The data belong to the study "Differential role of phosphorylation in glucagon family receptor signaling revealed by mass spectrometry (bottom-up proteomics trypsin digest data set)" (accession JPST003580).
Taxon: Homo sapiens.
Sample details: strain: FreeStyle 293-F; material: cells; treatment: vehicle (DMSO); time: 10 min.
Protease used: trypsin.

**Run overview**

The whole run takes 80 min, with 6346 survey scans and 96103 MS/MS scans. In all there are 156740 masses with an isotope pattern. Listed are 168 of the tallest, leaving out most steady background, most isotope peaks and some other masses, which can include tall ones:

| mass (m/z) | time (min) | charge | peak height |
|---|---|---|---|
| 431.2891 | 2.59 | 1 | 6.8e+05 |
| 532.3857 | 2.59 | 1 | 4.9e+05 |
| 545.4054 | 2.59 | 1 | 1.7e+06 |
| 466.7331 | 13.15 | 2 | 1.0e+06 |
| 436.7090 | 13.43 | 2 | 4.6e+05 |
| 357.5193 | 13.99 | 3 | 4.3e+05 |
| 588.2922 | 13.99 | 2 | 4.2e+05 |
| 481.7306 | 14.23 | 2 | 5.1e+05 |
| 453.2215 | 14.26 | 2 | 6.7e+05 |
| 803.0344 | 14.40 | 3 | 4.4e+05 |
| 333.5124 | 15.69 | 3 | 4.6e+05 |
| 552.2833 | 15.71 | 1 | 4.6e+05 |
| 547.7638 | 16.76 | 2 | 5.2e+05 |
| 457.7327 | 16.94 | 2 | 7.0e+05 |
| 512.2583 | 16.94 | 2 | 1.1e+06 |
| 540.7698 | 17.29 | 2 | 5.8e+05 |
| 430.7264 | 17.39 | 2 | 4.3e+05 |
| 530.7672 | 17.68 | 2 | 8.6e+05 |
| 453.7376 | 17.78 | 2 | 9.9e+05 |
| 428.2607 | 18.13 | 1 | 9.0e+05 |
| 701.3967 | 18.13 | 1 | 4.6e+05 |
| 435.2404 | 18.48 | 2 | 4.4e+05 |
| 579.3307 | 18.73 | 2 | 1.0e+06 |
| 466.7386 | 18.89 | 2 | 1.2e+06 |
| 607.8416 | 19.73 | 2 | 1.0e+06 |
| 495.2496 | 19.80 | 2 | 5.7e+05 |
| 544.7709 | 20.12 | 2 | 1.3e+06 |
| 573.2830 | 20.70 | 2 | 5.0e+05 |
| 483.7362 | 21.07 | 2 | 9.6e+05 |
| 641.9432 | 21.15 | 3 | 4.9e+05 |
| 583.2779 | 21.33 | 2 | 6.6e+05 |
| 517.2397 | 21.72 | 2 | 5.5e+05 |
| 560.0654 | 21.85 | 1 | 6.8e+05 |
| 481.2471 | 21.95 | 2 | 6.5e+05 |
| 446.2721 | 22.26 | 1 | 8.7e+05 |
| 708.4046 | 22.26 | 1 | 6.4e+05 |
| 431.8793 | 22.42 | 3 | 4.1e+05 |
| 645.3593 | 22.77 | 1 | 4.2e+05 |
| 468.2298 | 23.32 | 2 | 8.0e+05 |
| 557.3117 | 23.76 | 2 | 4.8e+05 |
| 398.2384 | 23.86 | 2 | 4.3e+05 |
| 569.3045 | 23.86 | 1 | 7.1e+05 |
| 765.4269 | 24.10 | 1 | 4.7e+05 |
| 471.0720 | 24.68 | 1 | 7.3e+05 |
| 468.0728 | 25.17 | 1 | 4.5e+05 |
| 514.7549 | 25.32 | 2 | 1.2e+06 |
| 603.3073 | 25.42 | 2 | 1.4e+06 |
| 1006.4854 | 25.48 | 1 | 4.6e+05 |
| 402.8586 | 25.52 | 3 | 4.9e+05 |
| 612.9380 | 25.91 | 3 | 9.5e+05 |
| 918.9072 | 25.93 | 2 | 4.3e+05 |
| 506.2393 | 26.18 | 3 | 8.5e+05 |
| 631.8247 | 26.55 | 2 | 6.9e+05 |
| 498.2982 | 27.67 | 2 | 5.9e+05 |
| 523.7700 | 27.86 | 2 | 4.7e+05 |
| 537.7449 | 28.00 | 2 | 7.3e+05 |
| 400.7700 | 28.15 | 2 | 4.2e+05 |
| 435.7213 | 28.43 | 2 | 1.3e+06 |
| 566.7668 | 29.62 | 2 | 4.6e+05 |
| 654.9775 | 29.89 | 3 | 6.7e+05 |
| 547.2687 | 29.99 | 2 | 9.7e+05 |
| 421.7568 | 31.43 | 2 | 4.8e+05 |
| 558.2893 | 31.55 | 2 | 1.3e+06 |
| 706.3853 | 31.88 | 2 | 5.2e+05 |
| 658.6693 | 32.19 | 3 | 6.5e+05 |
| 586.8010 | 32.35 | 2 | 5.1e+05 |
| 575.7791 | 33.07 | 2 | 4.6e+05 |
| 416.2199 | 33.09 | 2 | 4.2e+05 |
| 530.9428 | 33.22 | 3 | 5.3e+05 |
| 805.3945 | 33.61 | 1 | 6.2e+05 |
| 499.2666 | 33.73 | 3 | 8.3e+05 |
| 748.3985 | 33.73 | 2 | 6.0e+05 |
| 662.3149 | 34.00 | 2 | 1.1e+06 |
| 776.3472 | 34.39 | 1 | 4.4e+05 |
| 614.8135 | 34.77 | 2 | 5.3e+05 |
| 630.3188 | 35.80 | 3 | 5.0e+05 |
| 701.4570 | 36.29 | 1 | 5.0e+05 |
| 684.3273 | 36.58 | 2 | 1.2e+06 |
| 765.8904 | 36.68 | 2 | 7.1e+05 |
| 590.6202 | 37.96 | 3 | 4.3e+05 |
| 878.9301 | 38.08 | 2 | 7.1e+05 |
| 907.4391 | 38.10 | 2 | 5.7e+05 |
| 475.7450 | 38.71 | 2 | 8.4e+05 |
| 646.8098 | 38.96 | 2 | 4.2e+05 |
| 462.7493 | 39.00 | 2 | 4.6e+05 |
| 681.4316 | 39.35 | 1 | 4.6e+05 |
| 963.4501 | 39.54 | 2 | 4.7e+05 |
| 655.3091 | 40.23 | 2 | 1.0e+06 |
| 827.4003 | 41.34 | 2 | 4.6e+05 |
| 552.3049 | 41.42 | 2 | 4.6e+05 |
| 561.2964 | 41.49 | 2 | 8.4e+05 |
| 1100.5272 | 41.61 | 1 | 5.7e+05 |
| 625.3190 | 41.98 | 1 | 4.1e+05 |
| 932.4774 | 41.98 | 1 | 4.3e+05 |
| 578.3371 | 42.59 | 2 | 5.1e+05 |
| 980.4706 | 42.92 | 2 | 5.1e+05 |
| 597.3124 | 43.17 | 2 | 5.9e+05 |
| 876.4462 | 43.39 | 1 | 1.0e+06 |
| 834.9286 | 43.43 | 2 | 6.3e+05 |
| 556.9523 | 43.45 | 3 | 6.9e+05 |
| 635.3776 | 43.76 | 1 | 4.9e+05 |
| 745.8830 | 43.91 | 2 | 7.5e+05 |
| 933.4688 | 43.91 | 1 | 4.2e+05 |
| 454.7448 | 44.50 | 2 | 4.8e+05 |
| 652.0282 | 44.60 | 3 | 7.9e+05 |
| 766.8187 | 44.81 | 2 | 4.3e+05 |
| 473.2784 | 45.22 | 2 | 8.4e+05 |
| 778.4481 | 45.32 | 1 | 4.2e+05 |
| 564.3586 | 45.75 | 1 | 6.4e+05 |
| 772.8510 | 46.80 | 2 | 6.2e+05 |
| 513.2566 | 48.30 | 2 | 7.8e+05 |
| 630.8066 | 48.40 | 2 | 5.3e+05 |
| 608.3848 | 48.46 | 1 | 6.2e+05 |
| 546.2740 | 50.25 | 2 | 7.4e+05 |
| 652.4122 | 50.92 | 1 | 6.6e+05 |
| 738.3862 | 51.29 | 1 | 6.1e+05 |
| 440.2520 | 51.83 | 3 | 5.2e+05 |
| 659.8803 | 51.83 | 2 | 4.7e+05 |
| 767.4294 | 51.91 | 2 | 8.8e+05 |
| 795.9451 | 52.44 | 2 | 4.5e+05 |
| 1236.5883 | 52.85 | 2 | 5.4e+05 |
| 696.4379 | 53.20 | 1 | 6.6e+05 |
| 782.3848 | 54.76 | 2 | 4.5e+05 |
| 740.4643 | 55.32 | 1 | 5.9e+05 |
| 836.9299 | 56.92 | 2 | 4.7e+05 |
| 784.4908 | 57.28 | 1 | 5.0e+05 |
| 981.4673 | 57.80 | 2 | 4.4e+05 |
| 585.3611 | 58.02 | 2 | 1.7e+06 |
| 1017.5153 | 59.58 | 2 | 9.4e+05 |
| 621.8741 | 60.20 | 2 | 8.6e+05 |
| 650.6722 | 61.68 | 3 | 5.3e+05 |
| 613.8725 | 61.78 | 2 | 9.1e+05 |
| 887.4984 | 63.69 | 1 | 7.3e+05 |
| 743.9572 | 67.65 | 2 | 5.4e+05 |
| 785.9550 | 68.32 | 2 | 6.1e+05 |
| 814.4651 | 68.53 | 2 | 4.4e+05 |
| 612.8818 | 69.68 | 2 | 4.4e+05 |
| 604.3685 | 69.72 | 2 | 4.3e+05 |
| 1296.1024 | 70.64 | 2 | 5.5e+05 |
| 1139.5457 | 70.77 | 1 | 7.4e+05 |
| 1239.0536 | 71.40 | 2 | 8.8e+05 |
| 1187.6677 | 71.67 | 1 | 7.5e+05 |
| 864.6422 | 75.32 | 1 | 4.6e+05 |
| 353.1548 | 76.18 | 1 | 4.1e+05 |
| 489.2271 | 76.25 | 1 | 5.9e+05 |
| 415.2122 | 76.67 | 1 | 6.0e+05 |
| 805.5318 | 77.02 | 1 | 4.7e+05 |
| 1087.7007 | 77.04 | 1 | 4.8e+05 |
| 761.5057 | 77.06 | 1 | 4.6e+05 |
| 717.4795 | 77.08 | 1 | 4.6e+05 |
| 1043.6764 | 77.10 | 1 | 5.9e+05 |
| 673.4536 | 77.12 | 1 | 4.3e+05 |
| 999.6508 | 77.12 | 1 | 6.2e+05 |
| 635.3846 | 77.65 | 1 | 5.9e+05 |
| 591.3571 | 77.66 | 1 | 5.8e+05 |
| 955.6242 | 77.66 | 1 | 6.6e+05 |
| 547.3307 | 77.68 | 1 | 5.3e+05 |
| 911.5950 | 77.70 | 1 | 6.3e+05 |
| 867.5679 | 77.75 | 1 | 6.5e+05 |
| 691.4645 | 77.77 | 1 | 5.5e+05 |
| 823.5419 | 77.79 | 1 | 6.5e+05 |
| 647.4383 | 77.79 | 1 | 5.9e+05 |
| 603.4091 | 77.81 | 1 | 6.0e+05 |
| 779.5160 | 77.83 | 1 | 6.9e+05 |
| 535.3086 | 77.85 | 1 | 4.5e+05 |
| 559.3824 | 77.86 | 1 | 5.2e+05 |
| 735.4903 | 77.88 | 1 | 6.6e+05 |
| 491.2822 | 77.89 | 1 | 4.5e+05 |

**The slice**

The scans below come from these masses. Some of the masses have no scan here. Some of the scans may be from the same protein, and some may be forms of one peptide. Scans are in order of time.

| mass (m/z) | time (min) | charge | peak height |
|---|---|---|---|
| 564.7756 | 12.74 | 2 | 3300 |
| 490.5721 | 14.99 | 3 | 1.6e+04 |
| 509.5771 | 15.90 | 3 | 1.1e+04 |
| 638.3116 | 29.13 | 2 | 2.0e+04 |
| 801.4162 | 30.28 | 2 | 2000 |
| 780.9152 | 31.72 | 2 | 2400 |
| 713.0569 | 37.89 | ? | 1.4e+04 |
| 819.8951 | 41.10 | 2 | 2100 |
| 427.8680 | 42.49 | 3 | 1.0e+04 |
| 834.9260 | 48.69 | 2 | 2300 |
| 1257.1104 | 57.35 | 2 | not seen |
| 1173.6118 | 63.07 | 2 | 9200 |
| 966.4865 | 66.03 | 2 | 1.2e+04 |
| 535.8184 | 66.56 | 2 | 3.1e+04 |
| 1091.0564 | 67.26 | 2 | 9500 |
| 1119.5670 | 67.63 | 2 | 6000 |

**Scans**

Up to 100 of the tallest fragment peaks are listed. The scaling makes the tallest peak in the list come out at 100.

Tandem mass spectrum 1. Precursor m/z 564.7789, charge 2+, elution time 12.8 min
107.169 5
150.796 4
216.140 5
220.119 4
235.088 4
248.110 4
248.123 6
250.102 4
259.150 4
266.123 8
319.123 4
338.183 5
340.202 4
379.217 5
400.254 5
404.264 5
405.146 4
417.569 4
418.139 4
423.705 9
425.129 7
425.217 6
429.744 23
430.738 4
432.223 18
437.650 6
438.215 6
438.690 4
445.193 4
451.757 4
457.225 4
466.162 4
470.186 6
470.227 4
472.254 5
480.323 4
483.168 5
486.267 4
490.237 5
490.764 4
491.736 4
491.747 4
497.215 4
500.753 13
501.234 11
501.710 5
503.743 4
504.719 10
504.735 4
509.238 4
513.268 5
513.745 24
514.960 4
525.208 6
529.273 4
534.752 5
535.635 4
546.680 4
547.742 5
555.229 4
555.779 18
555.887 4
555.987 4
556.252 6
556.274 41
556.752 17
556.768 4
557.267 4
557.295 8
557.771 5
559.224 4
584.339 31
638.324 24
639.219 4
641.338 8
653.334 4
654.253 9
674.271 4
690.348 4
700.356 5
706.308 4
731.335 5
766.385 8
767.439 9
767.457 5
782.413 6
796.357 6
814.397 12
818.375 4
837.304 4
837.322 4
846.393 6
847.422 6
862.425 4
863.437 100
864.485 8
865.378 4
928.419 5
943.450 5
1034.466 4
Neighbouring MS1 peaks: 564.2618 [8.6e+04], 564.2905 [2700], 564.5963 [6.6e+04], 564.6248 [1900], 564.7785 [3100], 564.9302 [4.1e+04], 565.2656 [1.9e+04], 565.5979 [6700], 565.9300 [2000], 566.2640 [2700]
Hits: {"QHPQAAASYR": 0.99}
Source protein: RNA-binding protein 14 (RBM14, Q96PK6)
Ion assignments: 863.44 is y8; 556.27 is parent-17^2+; 638.32 is y6; 432.22 is y8^2+; 555.78 is parent-18^2+; 500.75 is y9^2+; 423.71 is y8-17^2+; 266.12 is b2; 766.39 is y7; 425.22 is y3; 338.18 is y2; 491.75 is y9-18^2+

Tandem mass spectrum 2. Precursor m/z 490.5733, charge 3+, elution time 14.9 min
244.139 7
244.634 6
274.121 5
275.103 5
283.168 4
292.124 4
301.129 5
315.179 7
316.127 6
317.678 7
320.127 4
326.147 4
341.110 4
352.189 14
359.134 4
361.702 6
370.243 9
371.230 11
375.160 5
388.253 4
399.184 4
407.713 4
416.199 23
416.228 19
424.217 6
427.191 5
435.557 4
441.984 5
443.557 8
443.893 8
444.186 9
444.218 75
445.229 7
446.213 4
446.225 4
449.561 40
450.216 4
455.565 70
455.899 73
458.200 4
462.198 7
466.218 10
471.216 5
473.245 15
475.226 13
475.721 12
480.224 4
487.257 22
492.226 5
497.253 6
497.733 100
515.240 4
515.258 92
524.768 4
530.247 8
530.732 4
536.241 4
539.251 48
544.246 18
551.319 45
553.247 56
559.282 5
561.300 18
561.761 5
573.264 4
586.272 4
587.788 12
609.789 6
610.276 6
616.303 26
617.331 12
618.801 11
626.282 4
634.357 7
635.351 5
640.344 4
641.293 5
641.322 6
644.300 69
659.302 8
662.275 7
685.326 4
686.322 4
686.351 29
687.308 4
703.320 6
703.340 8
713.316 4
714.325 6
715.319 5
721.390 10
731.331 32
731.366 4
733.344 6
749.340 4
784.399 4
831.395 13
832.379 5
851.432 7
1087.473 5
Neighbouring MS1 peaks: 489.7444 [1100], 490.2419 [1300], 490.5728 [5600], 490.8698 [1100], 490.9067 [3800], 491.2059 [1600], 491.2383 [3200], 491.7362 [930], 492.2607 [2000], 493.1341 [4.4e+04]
Hits: {"SRAEAESWYRSK": 0.85, "something else": 0.15}
Source protein: Keratin, type II cuticular Hb3 (KRT83, P78385) (or a close relative), a common contaminant
Ion assignments: 515.26 is b5; 444.22 is b4; 644.30 is b6; 731.33 is b7; 616.30 is a6; 416.23 is a4; 618.80 is b10^2+; 721.39 is y5-18; 703.34 is a7; 315.18 is b3; 244.14 is b2; 497.25 is b5-18; 609.79 is b10-18^2+; 610.28 is b10-17^2+; 427.19 is b4-17; 626.28 is b6-18; 713.32 is b7-18

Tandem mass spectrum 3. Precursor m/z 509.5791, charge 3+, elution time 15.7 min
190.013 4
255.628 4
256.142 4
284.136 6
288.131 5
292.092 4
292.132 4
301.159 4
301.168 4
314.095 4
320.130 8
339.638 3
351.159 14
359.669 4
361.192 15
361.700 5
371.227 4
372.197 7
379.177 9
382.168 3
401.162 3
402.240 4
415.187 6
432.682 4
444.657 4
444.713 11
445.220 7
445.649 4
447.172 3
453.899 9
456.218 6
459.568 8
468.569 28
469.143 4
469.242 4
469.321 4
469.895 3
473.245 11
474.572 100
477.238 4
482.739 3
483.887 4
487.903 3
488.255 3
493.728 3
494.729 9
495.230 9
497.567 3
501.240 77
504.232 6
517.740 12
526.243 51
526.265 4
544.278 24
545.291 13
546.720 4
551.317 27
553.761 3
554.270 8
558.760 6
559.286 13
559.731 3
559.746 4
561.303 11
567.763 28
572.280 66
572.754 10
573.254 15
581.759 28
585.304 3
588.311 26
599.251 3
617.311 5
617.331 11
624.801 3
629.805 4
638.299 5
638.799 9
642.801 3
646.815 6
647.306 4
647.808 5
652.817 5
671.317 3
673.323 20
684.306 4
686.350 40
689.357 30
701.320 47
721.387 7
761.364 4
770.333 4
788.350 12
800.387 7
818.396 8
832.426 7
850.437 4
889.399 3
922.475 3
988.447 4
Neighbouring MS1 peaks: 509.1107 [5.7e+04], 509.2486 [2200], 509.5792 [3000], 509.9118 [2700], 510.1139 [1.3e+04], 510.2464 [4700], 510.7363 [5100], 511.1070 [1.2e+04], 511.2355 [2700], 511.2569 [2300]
Hits: no peptide assigned

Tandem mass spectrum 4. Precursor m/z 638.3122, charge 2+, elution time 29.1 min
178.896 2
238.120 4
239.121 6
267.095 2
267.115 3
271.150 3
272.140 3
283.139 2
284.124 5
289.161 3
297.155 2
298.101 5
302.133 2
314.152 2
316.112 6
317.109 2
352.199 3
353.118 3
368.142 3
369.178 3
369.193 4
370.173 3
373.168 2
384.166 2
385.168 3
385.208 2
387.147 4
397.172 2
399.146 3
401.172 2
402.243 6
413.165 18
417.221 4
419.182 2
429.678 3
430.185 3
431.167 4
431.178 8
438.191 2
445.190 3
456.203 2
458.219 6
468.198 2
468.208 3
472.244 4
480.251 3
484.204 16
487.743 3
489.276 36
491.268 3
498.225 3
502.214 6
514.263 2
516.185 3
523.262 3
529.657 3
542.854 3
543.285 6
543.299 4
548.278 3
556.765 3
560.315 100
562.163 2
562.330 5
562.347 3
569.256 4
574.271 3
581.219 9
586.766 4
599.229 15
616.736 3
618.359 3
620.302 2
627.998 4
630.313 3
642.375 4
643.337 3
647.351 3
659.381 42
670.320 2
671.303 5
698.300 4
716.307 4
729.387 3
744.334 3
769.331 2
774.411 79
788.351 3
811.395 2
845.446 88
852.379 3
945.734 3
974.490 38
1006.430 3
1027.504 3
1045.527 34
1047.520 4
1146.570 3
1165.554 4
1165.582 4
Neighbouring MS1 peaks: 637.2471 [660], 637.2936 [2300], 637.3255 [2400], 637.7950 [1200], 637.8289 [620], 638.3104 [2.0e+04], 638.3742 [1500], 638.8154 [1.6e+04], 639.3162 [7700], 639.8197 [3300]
Hits: {"ETAEADVASLNR": 0.99}
Source protein: Isoform 2 of Tropomyosin alpha-1 chain (TPM1, P09493-2) (or a close relative)
Ion assignments: 560.32 is y5; 845.45 is y8; 774.41 is y7; 659.38 is y6; 974.49 is y9; 489.28 is y4; 1045.53 is y10; 413.17 is b4-18; 484.20 is b5-18; 599.23 is b6-18; 431.18 is b4; 502.21 is b5; 543.29 is y5-17; 316.11 is internal-EAD; 402.24 is y3; 284.12 is b3-18; 298.10 is internal-EAD-18; 716.31 is b7; 698.30 is b7-18; 387.15 is internal-AEAD; 472.24 is y4-17; 1146.57 is y11; 487.74 is y9^2+; 523.26 is y10^2+; 289.16 is y2; 271.15 is y2-18; 1027.50 is y10-18; 514.26 is y10-18^2+; 769.33 is b8-18; 373.17 is internal-TAEA; 302.13 is b3

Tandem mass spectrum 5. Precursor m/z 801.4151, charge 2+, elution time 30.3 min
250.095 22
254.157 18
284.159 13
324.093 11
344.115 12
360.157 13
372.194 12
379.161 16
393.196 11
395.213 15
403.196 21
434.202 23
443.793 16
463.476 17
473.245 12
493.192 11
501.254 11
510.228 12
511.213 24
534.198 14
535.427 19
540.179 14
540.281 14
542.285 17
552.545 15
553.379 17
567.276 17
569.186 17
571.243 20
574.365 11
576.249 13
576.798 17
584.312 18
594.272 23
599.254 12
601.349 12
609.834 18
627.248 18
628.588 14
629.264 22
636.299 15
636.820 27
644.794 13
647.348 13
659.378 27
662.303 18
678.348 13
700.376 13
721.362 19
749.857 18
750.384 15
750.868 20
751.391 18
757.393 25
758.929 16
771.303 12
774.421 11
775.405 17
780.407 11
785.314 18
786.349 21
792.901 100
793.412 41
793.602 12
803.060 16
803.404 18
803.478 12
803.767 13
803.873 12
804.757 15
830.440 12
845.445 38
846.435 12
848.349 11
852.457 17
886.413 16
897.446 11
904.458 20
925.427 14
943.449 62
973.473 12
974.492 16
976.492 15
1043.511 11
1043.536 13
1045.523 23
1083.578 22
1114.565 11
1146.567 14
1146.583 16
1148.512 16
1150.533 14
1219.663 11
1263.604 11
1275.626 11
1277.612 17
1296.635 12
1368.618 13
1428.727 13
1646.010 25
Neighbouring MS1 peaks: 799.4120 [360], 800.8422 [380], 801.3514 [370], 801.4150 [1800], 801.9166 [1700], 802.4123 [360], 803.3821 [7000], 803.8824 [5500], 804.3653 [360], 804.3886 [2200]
Compared with scan 4, the neutral mass is about 326.21 Da heavier. Shared peaks include that scan's y6, y7, y8, y9, y10 and y11. Moved by the same mass: scan 4's b4 to 757.39 (b6 here).
Hits: {"(+57.02)-LRETAEADVASLNR": 0.70, "something else": 0.30}
Source protein: Isoform 2 of Tropomyosin alpha-1 chain (TPM1, P09493-2) (or a close relative), if the peptide is right
Ion assignments: 792.90 is parent-17^2+; 943.45 is b8; 845.45 is y8; 659.38 is y6; 757.39 is b6; 1045.52 is y10; 974.49 is y9; 1146.58 is y11; 925.43 is b8-18; 540.28 is b4-17; 1296.64 is b12-17; 1275.63 is y12; 774.42 is y7

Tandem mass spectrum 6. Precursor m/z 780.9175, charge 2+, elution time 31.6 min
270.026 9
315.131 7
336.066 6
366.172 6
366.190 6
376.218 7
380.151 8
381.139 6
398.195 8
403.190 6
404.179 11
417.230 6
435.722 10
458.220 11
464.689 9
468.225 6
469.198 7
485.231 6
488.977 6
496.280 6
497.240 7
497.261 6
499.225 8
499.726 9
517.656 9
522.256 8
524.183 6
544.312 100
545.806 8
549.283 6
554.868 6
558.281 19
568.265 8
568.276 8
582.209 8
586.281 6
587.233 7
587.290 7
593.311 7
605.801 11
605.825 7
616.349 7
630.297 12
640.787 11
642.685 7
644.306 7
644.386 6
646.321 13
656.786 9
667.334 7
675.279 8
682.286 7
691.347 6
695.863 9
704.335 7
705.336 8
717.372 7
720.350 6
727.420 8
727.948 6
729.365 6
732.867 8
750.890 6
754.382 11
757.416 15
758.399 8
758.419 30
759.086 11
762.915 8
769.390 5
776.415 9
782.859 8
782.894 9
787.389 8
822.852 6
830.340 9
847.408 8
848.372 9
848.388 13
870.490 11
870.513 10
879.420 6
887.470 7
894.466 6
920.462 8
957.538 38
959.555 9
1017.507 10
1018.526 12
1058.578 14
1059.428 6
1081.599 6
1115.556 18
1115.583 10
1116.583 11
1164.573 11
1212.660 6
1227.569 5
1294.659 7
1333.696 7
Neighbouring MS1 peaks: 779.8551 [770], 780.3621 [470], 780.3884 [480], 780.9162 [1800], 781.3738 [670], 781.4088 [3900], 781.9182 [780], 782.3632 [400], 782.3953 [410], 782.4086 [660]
Hits: {"AVGSSTTSINVPAAASK": 0.99}
Source protein: Gamma-tubulin complex component 2 (TUBGCP2, Q9BSJ2)
Ion assignments: 544.31 is y6; 957.54 is y10; 757.42 is y8; 1058.58 is y11; 870.51 is y9; 1017.51 is b11; 695.86 is y15^2+; 376.22 is y4; 1333.70 is y14; 485.23 is b6-18; 586.28 is b7-18

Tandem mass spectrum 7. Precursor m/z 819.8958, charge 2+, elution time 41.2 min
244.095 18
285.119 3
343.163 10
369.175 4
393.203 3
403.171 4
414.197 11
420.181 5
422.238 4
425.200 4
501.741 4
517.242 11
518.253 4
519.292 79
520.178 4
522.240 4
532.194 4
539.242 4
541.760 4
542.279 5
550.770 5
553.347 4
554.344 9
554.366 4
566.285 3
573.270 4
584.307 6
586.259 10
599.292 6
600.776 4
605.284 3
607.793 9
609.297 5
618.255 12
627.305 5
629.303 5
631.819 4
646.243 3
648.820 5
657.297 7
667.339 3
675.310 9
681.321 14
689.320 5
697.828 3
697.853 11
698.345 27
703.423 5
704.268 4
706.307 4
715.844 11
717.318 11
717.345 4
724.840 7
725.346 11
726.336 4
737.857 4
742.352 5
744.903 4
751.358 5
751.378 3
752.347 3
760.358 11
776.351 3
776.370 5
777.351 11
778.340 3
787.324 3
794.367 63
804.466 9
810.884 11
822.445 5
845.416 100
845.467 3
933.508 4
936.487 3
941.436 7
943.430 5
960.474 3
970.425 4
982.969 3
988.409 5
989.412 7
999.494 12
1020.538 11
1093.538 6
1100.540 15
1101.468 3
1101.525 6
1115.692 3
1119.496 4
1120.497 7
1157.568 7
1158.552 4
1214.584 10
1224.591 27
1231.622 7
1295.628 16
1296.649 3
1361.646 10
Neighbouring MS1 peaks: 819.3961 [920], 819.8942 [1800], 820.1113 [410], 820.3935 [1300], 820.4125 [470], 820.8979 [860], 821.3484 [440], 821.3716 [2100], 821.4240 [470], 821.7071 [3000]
Hits: {"KPGAGDTAFPGTGGFSAT": 0.99}
Source protein: RNA-binding protein 14 (RBM14, Q96PK6)
Ion assignments: 845.42 is b9; 794.37 is y9; 698.35 is b8; 1100.54 is b12; 681.32 is b15^2+; 999.49 is b11; 725.35 is b16^2+ 13C; 810.88 is parent-18^2+; 760.36 is b17^2+; 715.84 is b16-18^2+; 517.24 is internal-PGTGGF; 1361.65 is b15; 1214.58 is b14; 607.79 is b14^2+; 941.44 is y10; 724.84 is b16^2+; 1157.57 is b13; 599.29 is b14-17^2+; 609.30 is b7-18; 550.77 is b12^2+; 751.36 is b17-18^2+; 627.31 is b7; 425.20 is y4; 541.76 is b12-18^2+; 539.24 is y6; 776.35 is y9-18

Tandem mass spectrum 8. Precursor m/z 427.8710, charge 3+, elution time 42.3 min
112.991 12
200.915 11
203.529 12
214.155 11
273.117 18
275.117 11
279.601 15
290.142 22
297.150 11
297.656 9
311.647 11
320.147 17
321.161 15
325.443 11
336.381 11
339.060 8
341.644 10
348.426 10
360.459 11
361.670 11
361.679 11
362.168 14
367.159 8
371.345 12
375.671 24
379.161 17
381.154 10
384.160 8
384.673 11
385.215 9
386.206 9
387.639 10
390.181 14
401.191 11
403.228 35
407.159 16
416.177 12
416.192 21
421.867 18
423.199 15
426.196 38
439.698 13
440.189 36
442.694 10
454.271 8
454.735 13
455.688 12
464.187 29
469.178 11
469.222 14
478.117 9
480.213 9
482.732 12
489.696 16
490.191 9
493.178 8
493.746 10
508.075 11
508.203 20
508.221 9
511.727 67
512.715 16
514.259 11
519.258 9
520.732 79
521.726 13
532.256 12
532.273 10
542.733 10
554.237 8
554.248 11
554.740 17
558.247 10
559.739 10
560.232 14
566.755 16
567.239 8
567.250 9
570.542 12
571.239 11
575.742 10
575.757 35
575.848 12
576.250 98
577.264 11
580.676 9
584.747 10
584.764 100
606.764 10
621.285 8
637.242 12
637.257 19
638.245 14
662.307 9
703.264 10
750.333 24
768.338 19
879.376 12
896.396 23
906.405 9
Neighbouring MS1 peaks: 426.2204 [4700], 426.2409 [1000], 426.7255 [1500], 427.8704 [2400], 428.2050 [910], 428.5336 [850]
Hits: {"LRDM(+15.99)MSEIDR": 0.85, "LRDMM(+15.99)SEIDR": 0.10}
Too few site-determining ions to place the modification firmly.
Source protein: Calmodulin-like protein 3 (CALML3, P27482)
Ion assignments under the best match: 584.76 is y9^2+; 576.25 is y9-17^2+; 440.19 is b7^2+; 575.76 is y9-18^2+; 403.23 is y3; 750.33 is b6; 375.67 is b6^2+; 290.14 is y2; 421.87 is parent-18^3+; 273.12 is y2-17; 532.26 is b4; 879.38 is b7; 554.25 is b9^2+; 514.26 is y4-18; 532.27 is y4; 385.22 is b3; 386.21 is y3-17; 367.16 is b6-17^2+

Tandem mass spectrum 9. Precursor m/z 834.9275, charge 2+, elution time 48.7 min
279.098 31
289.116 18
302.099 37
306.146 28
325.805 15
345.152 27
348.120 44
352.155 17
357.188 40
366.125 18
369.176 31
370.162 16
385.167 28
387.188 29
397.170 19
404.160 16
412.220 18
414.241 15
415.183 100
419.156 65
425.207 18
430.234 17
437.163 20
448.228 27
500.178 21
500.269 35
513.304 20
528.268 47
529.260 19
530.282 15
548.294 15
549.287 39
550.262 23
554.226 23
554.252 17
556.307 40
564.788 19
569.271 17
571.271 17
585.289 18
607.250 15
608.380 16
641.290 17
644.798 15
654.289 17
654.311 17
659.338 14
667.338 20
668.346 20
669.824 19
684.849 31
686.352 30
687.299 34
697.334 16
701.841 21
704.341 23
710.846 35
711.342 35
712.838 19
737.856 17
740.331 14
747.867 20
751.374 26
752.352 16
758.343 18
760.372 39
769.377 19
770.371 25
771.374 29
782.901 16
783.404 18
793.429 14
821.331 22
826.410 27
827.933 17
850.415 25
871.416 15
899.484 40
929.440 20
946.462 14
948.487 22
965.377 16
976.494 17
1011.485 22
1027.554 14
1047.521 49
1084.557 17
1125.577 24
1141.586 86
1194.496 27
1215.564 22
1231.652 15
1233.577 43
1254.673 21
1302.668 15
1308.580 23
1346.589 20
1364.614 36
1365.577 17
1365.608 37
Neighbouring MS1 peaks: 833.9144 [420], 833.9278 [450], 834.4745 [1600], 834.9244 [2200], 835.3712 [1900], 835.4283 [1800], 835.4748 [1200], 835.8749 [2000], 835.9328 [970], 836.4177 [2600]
Hits: {"LDGELGGQTLEHSTVL": 0.99}
Source protein: Gamma-tubulin complex component 2 (TUBGCP2, Q9BSJ2)
Ion assignments: 415.18 is b4; 1141.59 is y11; 528.27 is b5; 1233.58 is b12-17; 899.48 is y8; 556.31 is y5; 760.37 is b15-18^2+; 302.10 is internal-DGE; 711.34 is b14-18^2+ 13C; 500.27 is a5; 710.85 is b14-18^2+; 387.19 is a4; 826.41 is parent-17^2+; 770.37 is b8; 1254.67 is y12; 667.34 is y6-18; 397.17 is b4-18; 769.38 is b15^2+; 585.29 is b6; 1084.56 is y10; 752.35 is b8-18; 871.42 is b9; 1027.55 is y9

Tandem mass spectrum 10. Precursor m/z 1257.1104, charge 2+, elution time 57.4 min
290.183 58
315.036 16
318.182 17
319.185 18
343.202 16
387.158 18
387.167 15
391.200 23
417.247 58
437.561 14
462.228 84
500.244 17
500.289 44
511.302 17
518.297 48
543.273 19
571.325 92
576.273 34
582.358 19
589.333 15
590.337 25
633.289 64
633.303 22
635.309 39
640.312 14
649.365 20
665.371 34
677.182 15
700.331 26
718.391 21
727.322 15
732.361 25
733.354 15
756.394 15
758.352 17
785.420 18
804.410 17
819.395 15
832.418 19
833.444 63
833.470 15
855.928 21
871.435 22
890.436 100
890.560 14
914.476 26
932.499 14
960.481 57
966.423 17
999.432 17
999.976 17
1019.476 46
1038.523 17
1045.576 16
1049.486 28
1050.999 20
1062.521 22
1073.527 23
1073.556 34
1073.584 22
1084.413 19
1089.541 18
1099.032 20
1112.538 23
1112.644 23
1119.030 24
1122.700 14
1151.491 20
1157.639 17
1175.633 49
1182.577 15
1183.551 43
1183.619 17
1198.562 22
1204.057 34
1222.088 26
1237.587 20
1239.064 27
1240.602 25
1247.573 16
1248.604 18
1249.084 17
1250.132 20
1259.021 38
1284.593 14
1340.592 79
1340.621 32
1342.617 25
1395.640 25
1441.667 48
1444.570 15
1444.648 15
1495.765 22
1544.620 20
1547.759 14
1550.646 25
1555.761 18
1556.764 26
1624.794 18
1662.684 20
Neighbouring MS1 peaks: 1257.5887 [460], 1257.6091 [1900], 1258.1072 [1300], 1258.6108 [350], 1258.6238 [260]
Hits: no confident match

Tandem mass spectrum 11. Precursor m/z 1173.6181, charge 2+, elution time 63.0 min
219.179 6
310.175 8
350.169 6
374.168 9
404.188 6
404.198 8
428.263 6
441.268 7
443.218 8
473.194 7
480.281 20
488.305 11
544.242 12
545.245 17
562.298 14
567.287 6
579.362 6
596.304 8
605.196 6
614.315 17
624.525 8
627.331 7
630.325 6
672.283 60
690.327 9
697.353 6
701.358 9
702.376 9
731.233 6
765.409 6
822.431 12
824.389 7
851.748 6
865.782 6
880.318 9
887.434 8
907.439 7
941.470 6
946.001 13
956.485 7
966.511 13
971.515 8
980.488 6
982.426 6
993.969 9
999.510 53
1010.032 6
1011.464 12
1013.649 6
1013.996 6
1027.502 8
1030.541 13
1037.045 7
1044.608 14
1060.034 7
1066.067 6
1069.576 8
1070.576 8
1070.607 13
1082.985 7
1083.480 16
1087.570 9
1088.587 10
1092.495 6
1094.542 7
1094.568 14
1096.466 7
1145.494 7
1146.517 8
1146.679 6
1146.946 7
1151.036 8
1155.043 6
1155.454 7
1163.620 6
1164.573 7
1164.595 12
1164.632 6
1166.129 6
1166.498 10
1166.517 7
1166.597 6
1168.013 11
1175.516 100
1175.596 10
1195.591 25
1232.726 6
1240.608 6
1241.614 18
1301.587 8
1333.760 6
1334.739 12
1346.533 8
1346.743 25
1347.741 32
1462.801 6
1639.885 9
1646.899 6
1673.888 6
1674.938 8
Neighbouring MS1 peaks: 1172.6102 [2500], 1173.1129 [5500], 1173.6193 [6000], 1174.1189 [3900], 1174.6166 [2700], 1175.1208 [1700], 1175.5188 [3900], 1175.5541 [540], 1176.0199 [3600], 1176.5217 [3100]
Hits: {"DVLQSASGQLPATAALNEVGIYK at M+1": 0.55, "something else": 0.45}
Source protein: RAD50-interacting protein 1 (RINT1, Q6NUQ1), if the peptide is right
Ion assignments: 999.51 is b10; 1347.74 is y13 13C; 1346.74 is y13; 480.28 is y4; 614.32 is b6; 822.43 is y7; 1164.60 is parent-17^2+; 701.36 is b7; 971.52 is a10; 596.30 is b6-18; 310.18 is y2; 1066.07 is y21^2+

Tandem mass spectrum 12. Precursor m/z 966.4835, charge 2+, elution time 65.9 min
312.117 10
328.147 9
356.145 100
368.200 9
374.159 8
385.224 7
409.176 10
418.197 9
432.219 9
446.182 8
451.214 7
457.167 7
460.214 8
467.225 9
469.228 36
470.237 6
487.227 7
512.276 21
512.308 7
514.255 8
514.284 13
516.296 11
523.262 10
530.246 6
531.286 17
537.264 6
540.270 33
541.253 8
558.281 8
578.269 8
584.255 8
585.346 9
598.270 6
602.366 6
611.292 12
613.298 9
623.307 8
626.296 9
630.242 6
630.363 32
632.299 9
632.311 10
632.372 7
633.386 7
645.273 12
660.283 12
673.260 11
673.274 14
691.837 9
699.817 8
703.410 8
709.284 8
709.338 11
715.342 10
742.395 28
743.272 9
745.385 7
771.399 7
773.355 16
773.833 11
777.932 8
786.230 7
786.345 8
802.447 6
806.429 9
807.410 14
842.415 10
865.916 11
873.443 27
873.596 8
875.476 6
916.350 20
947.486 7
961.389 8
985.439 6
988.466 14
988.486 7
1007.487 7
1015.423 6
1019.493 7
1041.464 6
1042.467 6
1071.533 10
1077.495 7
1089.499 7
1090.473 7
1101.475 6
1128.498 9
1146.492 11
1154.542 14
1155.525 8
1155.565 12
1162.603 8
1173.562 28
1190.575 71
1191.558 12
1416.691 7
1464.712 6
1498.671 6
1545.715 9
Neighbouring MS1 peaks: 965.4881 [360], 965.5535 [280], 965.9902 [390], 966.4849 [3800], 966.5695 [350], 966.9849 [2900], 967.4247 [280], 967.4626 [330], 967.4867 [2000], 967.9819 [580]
Hits: {"IFVGNVDGADTTPEELAAL": 0.90}
Source protein: RNA-binding protein 14 (RBM14, Q96PK6)
Ion assignments: 356.15 is internal-PEE; 1190.58 is b12; 469.23 is internal-PEEL; 630.36 is b6; 742.40 is y7; 1173.56 is b12-17; 873.44 is b9; 531.29 is b5; 988.47 is b10; 516.30 is y5; 1545.72 is b15; 328.15 is internal-TPE; 1416.69 is b14; 745.39 is b7; 602.37 is a6; 1498.67 is y15-17

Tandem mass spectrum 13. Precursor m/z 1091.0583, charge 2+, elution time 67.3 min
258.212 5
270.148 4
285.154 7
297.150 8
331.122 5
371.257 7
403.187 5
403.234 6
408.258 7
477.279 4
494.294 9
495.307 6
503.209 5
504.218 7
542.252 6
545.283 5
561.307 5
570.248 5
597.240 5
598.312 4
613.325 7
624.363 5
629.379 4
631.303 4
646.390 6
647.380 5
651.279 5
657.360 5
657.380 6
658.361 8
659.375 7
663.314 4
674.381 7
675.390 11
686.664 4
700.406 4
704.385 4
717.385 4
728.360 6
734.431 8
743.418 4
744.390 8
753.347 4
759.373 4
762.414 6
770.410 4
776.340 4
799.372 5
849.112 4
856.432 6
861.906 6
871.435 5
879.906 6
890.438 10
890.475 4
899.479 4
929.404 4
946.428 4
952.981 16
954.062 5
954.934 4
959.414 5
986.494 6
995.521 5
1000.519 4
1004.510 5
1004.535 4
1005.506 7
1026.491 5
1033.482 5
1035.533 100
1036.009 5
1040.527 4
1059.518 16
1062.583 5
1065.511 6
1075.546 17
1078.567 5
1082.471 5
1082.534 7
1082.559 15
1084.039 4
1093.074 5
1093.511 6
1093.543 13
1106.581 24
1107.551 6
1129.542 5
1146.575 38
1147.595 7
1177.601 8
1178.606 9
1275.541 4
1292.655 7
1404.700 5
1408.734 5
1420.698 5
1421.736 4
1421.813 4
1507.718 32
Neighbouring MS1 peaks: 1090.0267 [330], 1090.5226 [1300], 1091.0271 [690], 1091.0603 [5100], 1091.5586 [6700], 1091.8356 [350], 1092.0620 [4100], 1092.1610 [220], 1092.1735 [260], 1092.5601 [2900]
Hits: {"LYIGNLSENAAPSDLESIFK": 0.90}
Source protein: Insulin-like growth factor 2 mRNA-binding protein 3 (IGF2BP3, O00425)
Ion assignments: 1035.53 is y9; 1146.58 is b11; 1507.72 is y14; 1106.58 is y10; 1075.55 is b10; 952.98 is y18^2+; 1178.61 is y11 13C; 494.29 is y4; 744.39 is b7-17; 1177.60 is y11; 674.38 is b6; 1082.53 is parent-17^2+; 285.15 is internal-IGN; 986.49 is b9-18; 646.39 is a6; 657.36 is b6-17; 561.31 is b5; 331.12 is internal-SEN; 1129.54 is b11-17; 545.28 is y10-17^2+; 1004.51 is b9; 1420.70 is y13; 743.42 is b7-18; 890.48 is b8; 477.28 is y4-17

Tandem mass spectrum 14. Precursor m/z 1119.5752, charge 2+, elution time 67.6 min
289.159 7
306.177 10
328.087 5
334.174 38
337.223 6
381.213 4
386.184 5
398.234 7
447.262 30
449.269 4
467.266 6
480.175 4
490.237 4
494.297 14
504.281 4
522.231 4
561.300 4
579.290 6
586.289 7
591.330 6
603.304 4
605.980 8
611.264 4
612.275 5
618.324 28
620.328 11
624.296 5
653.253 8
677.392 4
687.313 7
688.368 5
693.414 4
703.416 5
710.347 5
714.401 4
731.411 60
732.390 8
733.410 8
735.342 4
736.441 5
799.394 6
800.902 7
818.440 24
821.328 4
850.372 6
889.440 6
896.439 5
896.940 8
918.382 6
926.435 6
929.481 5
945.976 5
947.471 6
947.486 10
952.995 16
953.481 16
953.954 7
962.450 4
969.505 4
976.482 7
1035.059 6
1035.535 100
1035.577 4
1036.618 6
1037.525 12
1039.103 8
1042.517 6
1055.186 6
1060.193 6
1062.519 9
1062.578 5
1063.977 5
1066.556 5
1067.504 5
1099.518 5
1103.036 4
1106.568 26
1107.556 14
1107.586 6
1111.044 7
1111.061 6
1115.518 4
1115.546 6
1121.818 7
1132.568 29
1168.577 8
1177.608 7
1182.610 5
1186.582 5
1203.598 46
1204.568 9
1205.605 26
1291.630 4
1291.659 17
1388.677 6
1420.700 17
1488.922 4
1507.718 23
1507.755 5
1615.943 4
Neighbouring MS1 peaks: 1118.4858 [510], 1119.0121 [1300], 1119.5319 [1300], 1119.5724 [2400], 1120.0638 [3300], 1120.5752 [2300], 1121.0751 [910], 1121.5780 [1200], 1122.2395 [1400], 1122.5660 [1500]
Relative to scan 13, the neutral mass is about 57.03 Da heavier. The peaks in common include that scan's y4, y9, y10, y11, y13, y14 and y18^2+. Moved by the same mass: that scan's b6 to 731.41, b10 to 1132.57, b11 to 1203.60.
Hits: {"(+57.02)-LYIGNLSENAAPSDLESIFK": 0.75, "something else": 0.25}
Source protein: Insulin-like growth factor 2 mRNA-binding protein 3 (IGF2BP3, O00425), if the peptide is right
Ion assignments: 1035.54 is y9; 731.41 is b6; 1203.60 is b11; 334.17 is b2; 447.26 is b3; 1132.57 is b10; 618.32 is b5; 1106.57 is y10; 818.44 is b7; 1507.72 is y14; 1291.66 is y12; 1420.70 is y13; 953.00 is y18^2+; 494.30 is y4; 947.49 is b8; 306.18 is a2; 896.94 is y17^2+ 13C; 1177.61 is y11; 1111.06 is parent-17^2+; 1115.55 is b10-17; 703.42 is a6; 1186.58 is b11-17; 896.44 is y17^2+; 929.48 is b8-18; 504.28 is b4

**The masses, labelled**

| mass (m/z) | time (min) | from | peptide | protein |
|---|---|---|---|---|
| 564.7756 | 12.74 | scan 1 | QHPQAAASYR | RBM14 |
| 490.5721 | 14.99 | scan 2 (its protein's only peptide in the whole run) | SRAEAESWYRSK | KRT83 (or a close relative), a contaminant (rests on one peptide) |
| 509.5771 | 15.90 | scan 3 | unknown | - |
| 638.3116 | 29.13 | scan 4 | ETAEADVASLNR | TPM1 (or a close relative) |
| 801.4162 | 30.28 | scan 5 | (+57.02)-LRETAEADVASLNR (uncertain) | TPM1 (or a close relative), if the peptide is right |
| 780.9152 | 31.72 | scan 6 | AVGSSTTSINVPAAASK | TUBGCP2 |
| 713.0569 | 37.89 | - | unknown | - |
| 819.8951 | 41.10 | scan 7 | KPGAGDTAFPGTGGFSAT | RBM14 |
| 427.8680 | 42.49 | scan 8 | LRDM(+15.99)MSEIDR (site uncertain) | CALML3 |
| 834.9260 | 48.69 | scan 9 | LDGELGGQTLEHSTVL | TUBGCP2 |
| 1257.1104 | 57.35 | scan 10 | unknown | - |
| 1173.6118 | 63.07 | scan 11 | DVLQSASGQLPATAALNEVGIYK at M+1 (uncertain) | RINT1, if the peptide is right |
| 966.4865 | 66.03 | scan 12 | IFVGNVDGADTTPEELAAL | RBM14 |
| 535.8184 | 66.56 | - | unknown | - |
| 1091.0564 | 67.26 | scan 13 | LYIGNLSENAAPSDLESIFK | IGF2BP3 |
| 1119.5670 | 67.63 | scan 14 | (+57.02)-LYIGNLSENAAPSDLESIFK (uncertain) | IGF2BP3, if the peptide is right |

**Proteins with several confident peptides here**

- Scans 1, 7 and 12: 3 peptides of RNA-binding protein 14 (RBM14, Q96PK6). These scans cover residues 3-21, 167-184 and 532-541 of its 669 residues.
- Scans 6 and 9: 2 peptides of Gamma-tubulin complex component 2 (TUBGCP2, Q9BSJ2). These scans cover residues 112-128 and 771-786 of its 902 residues.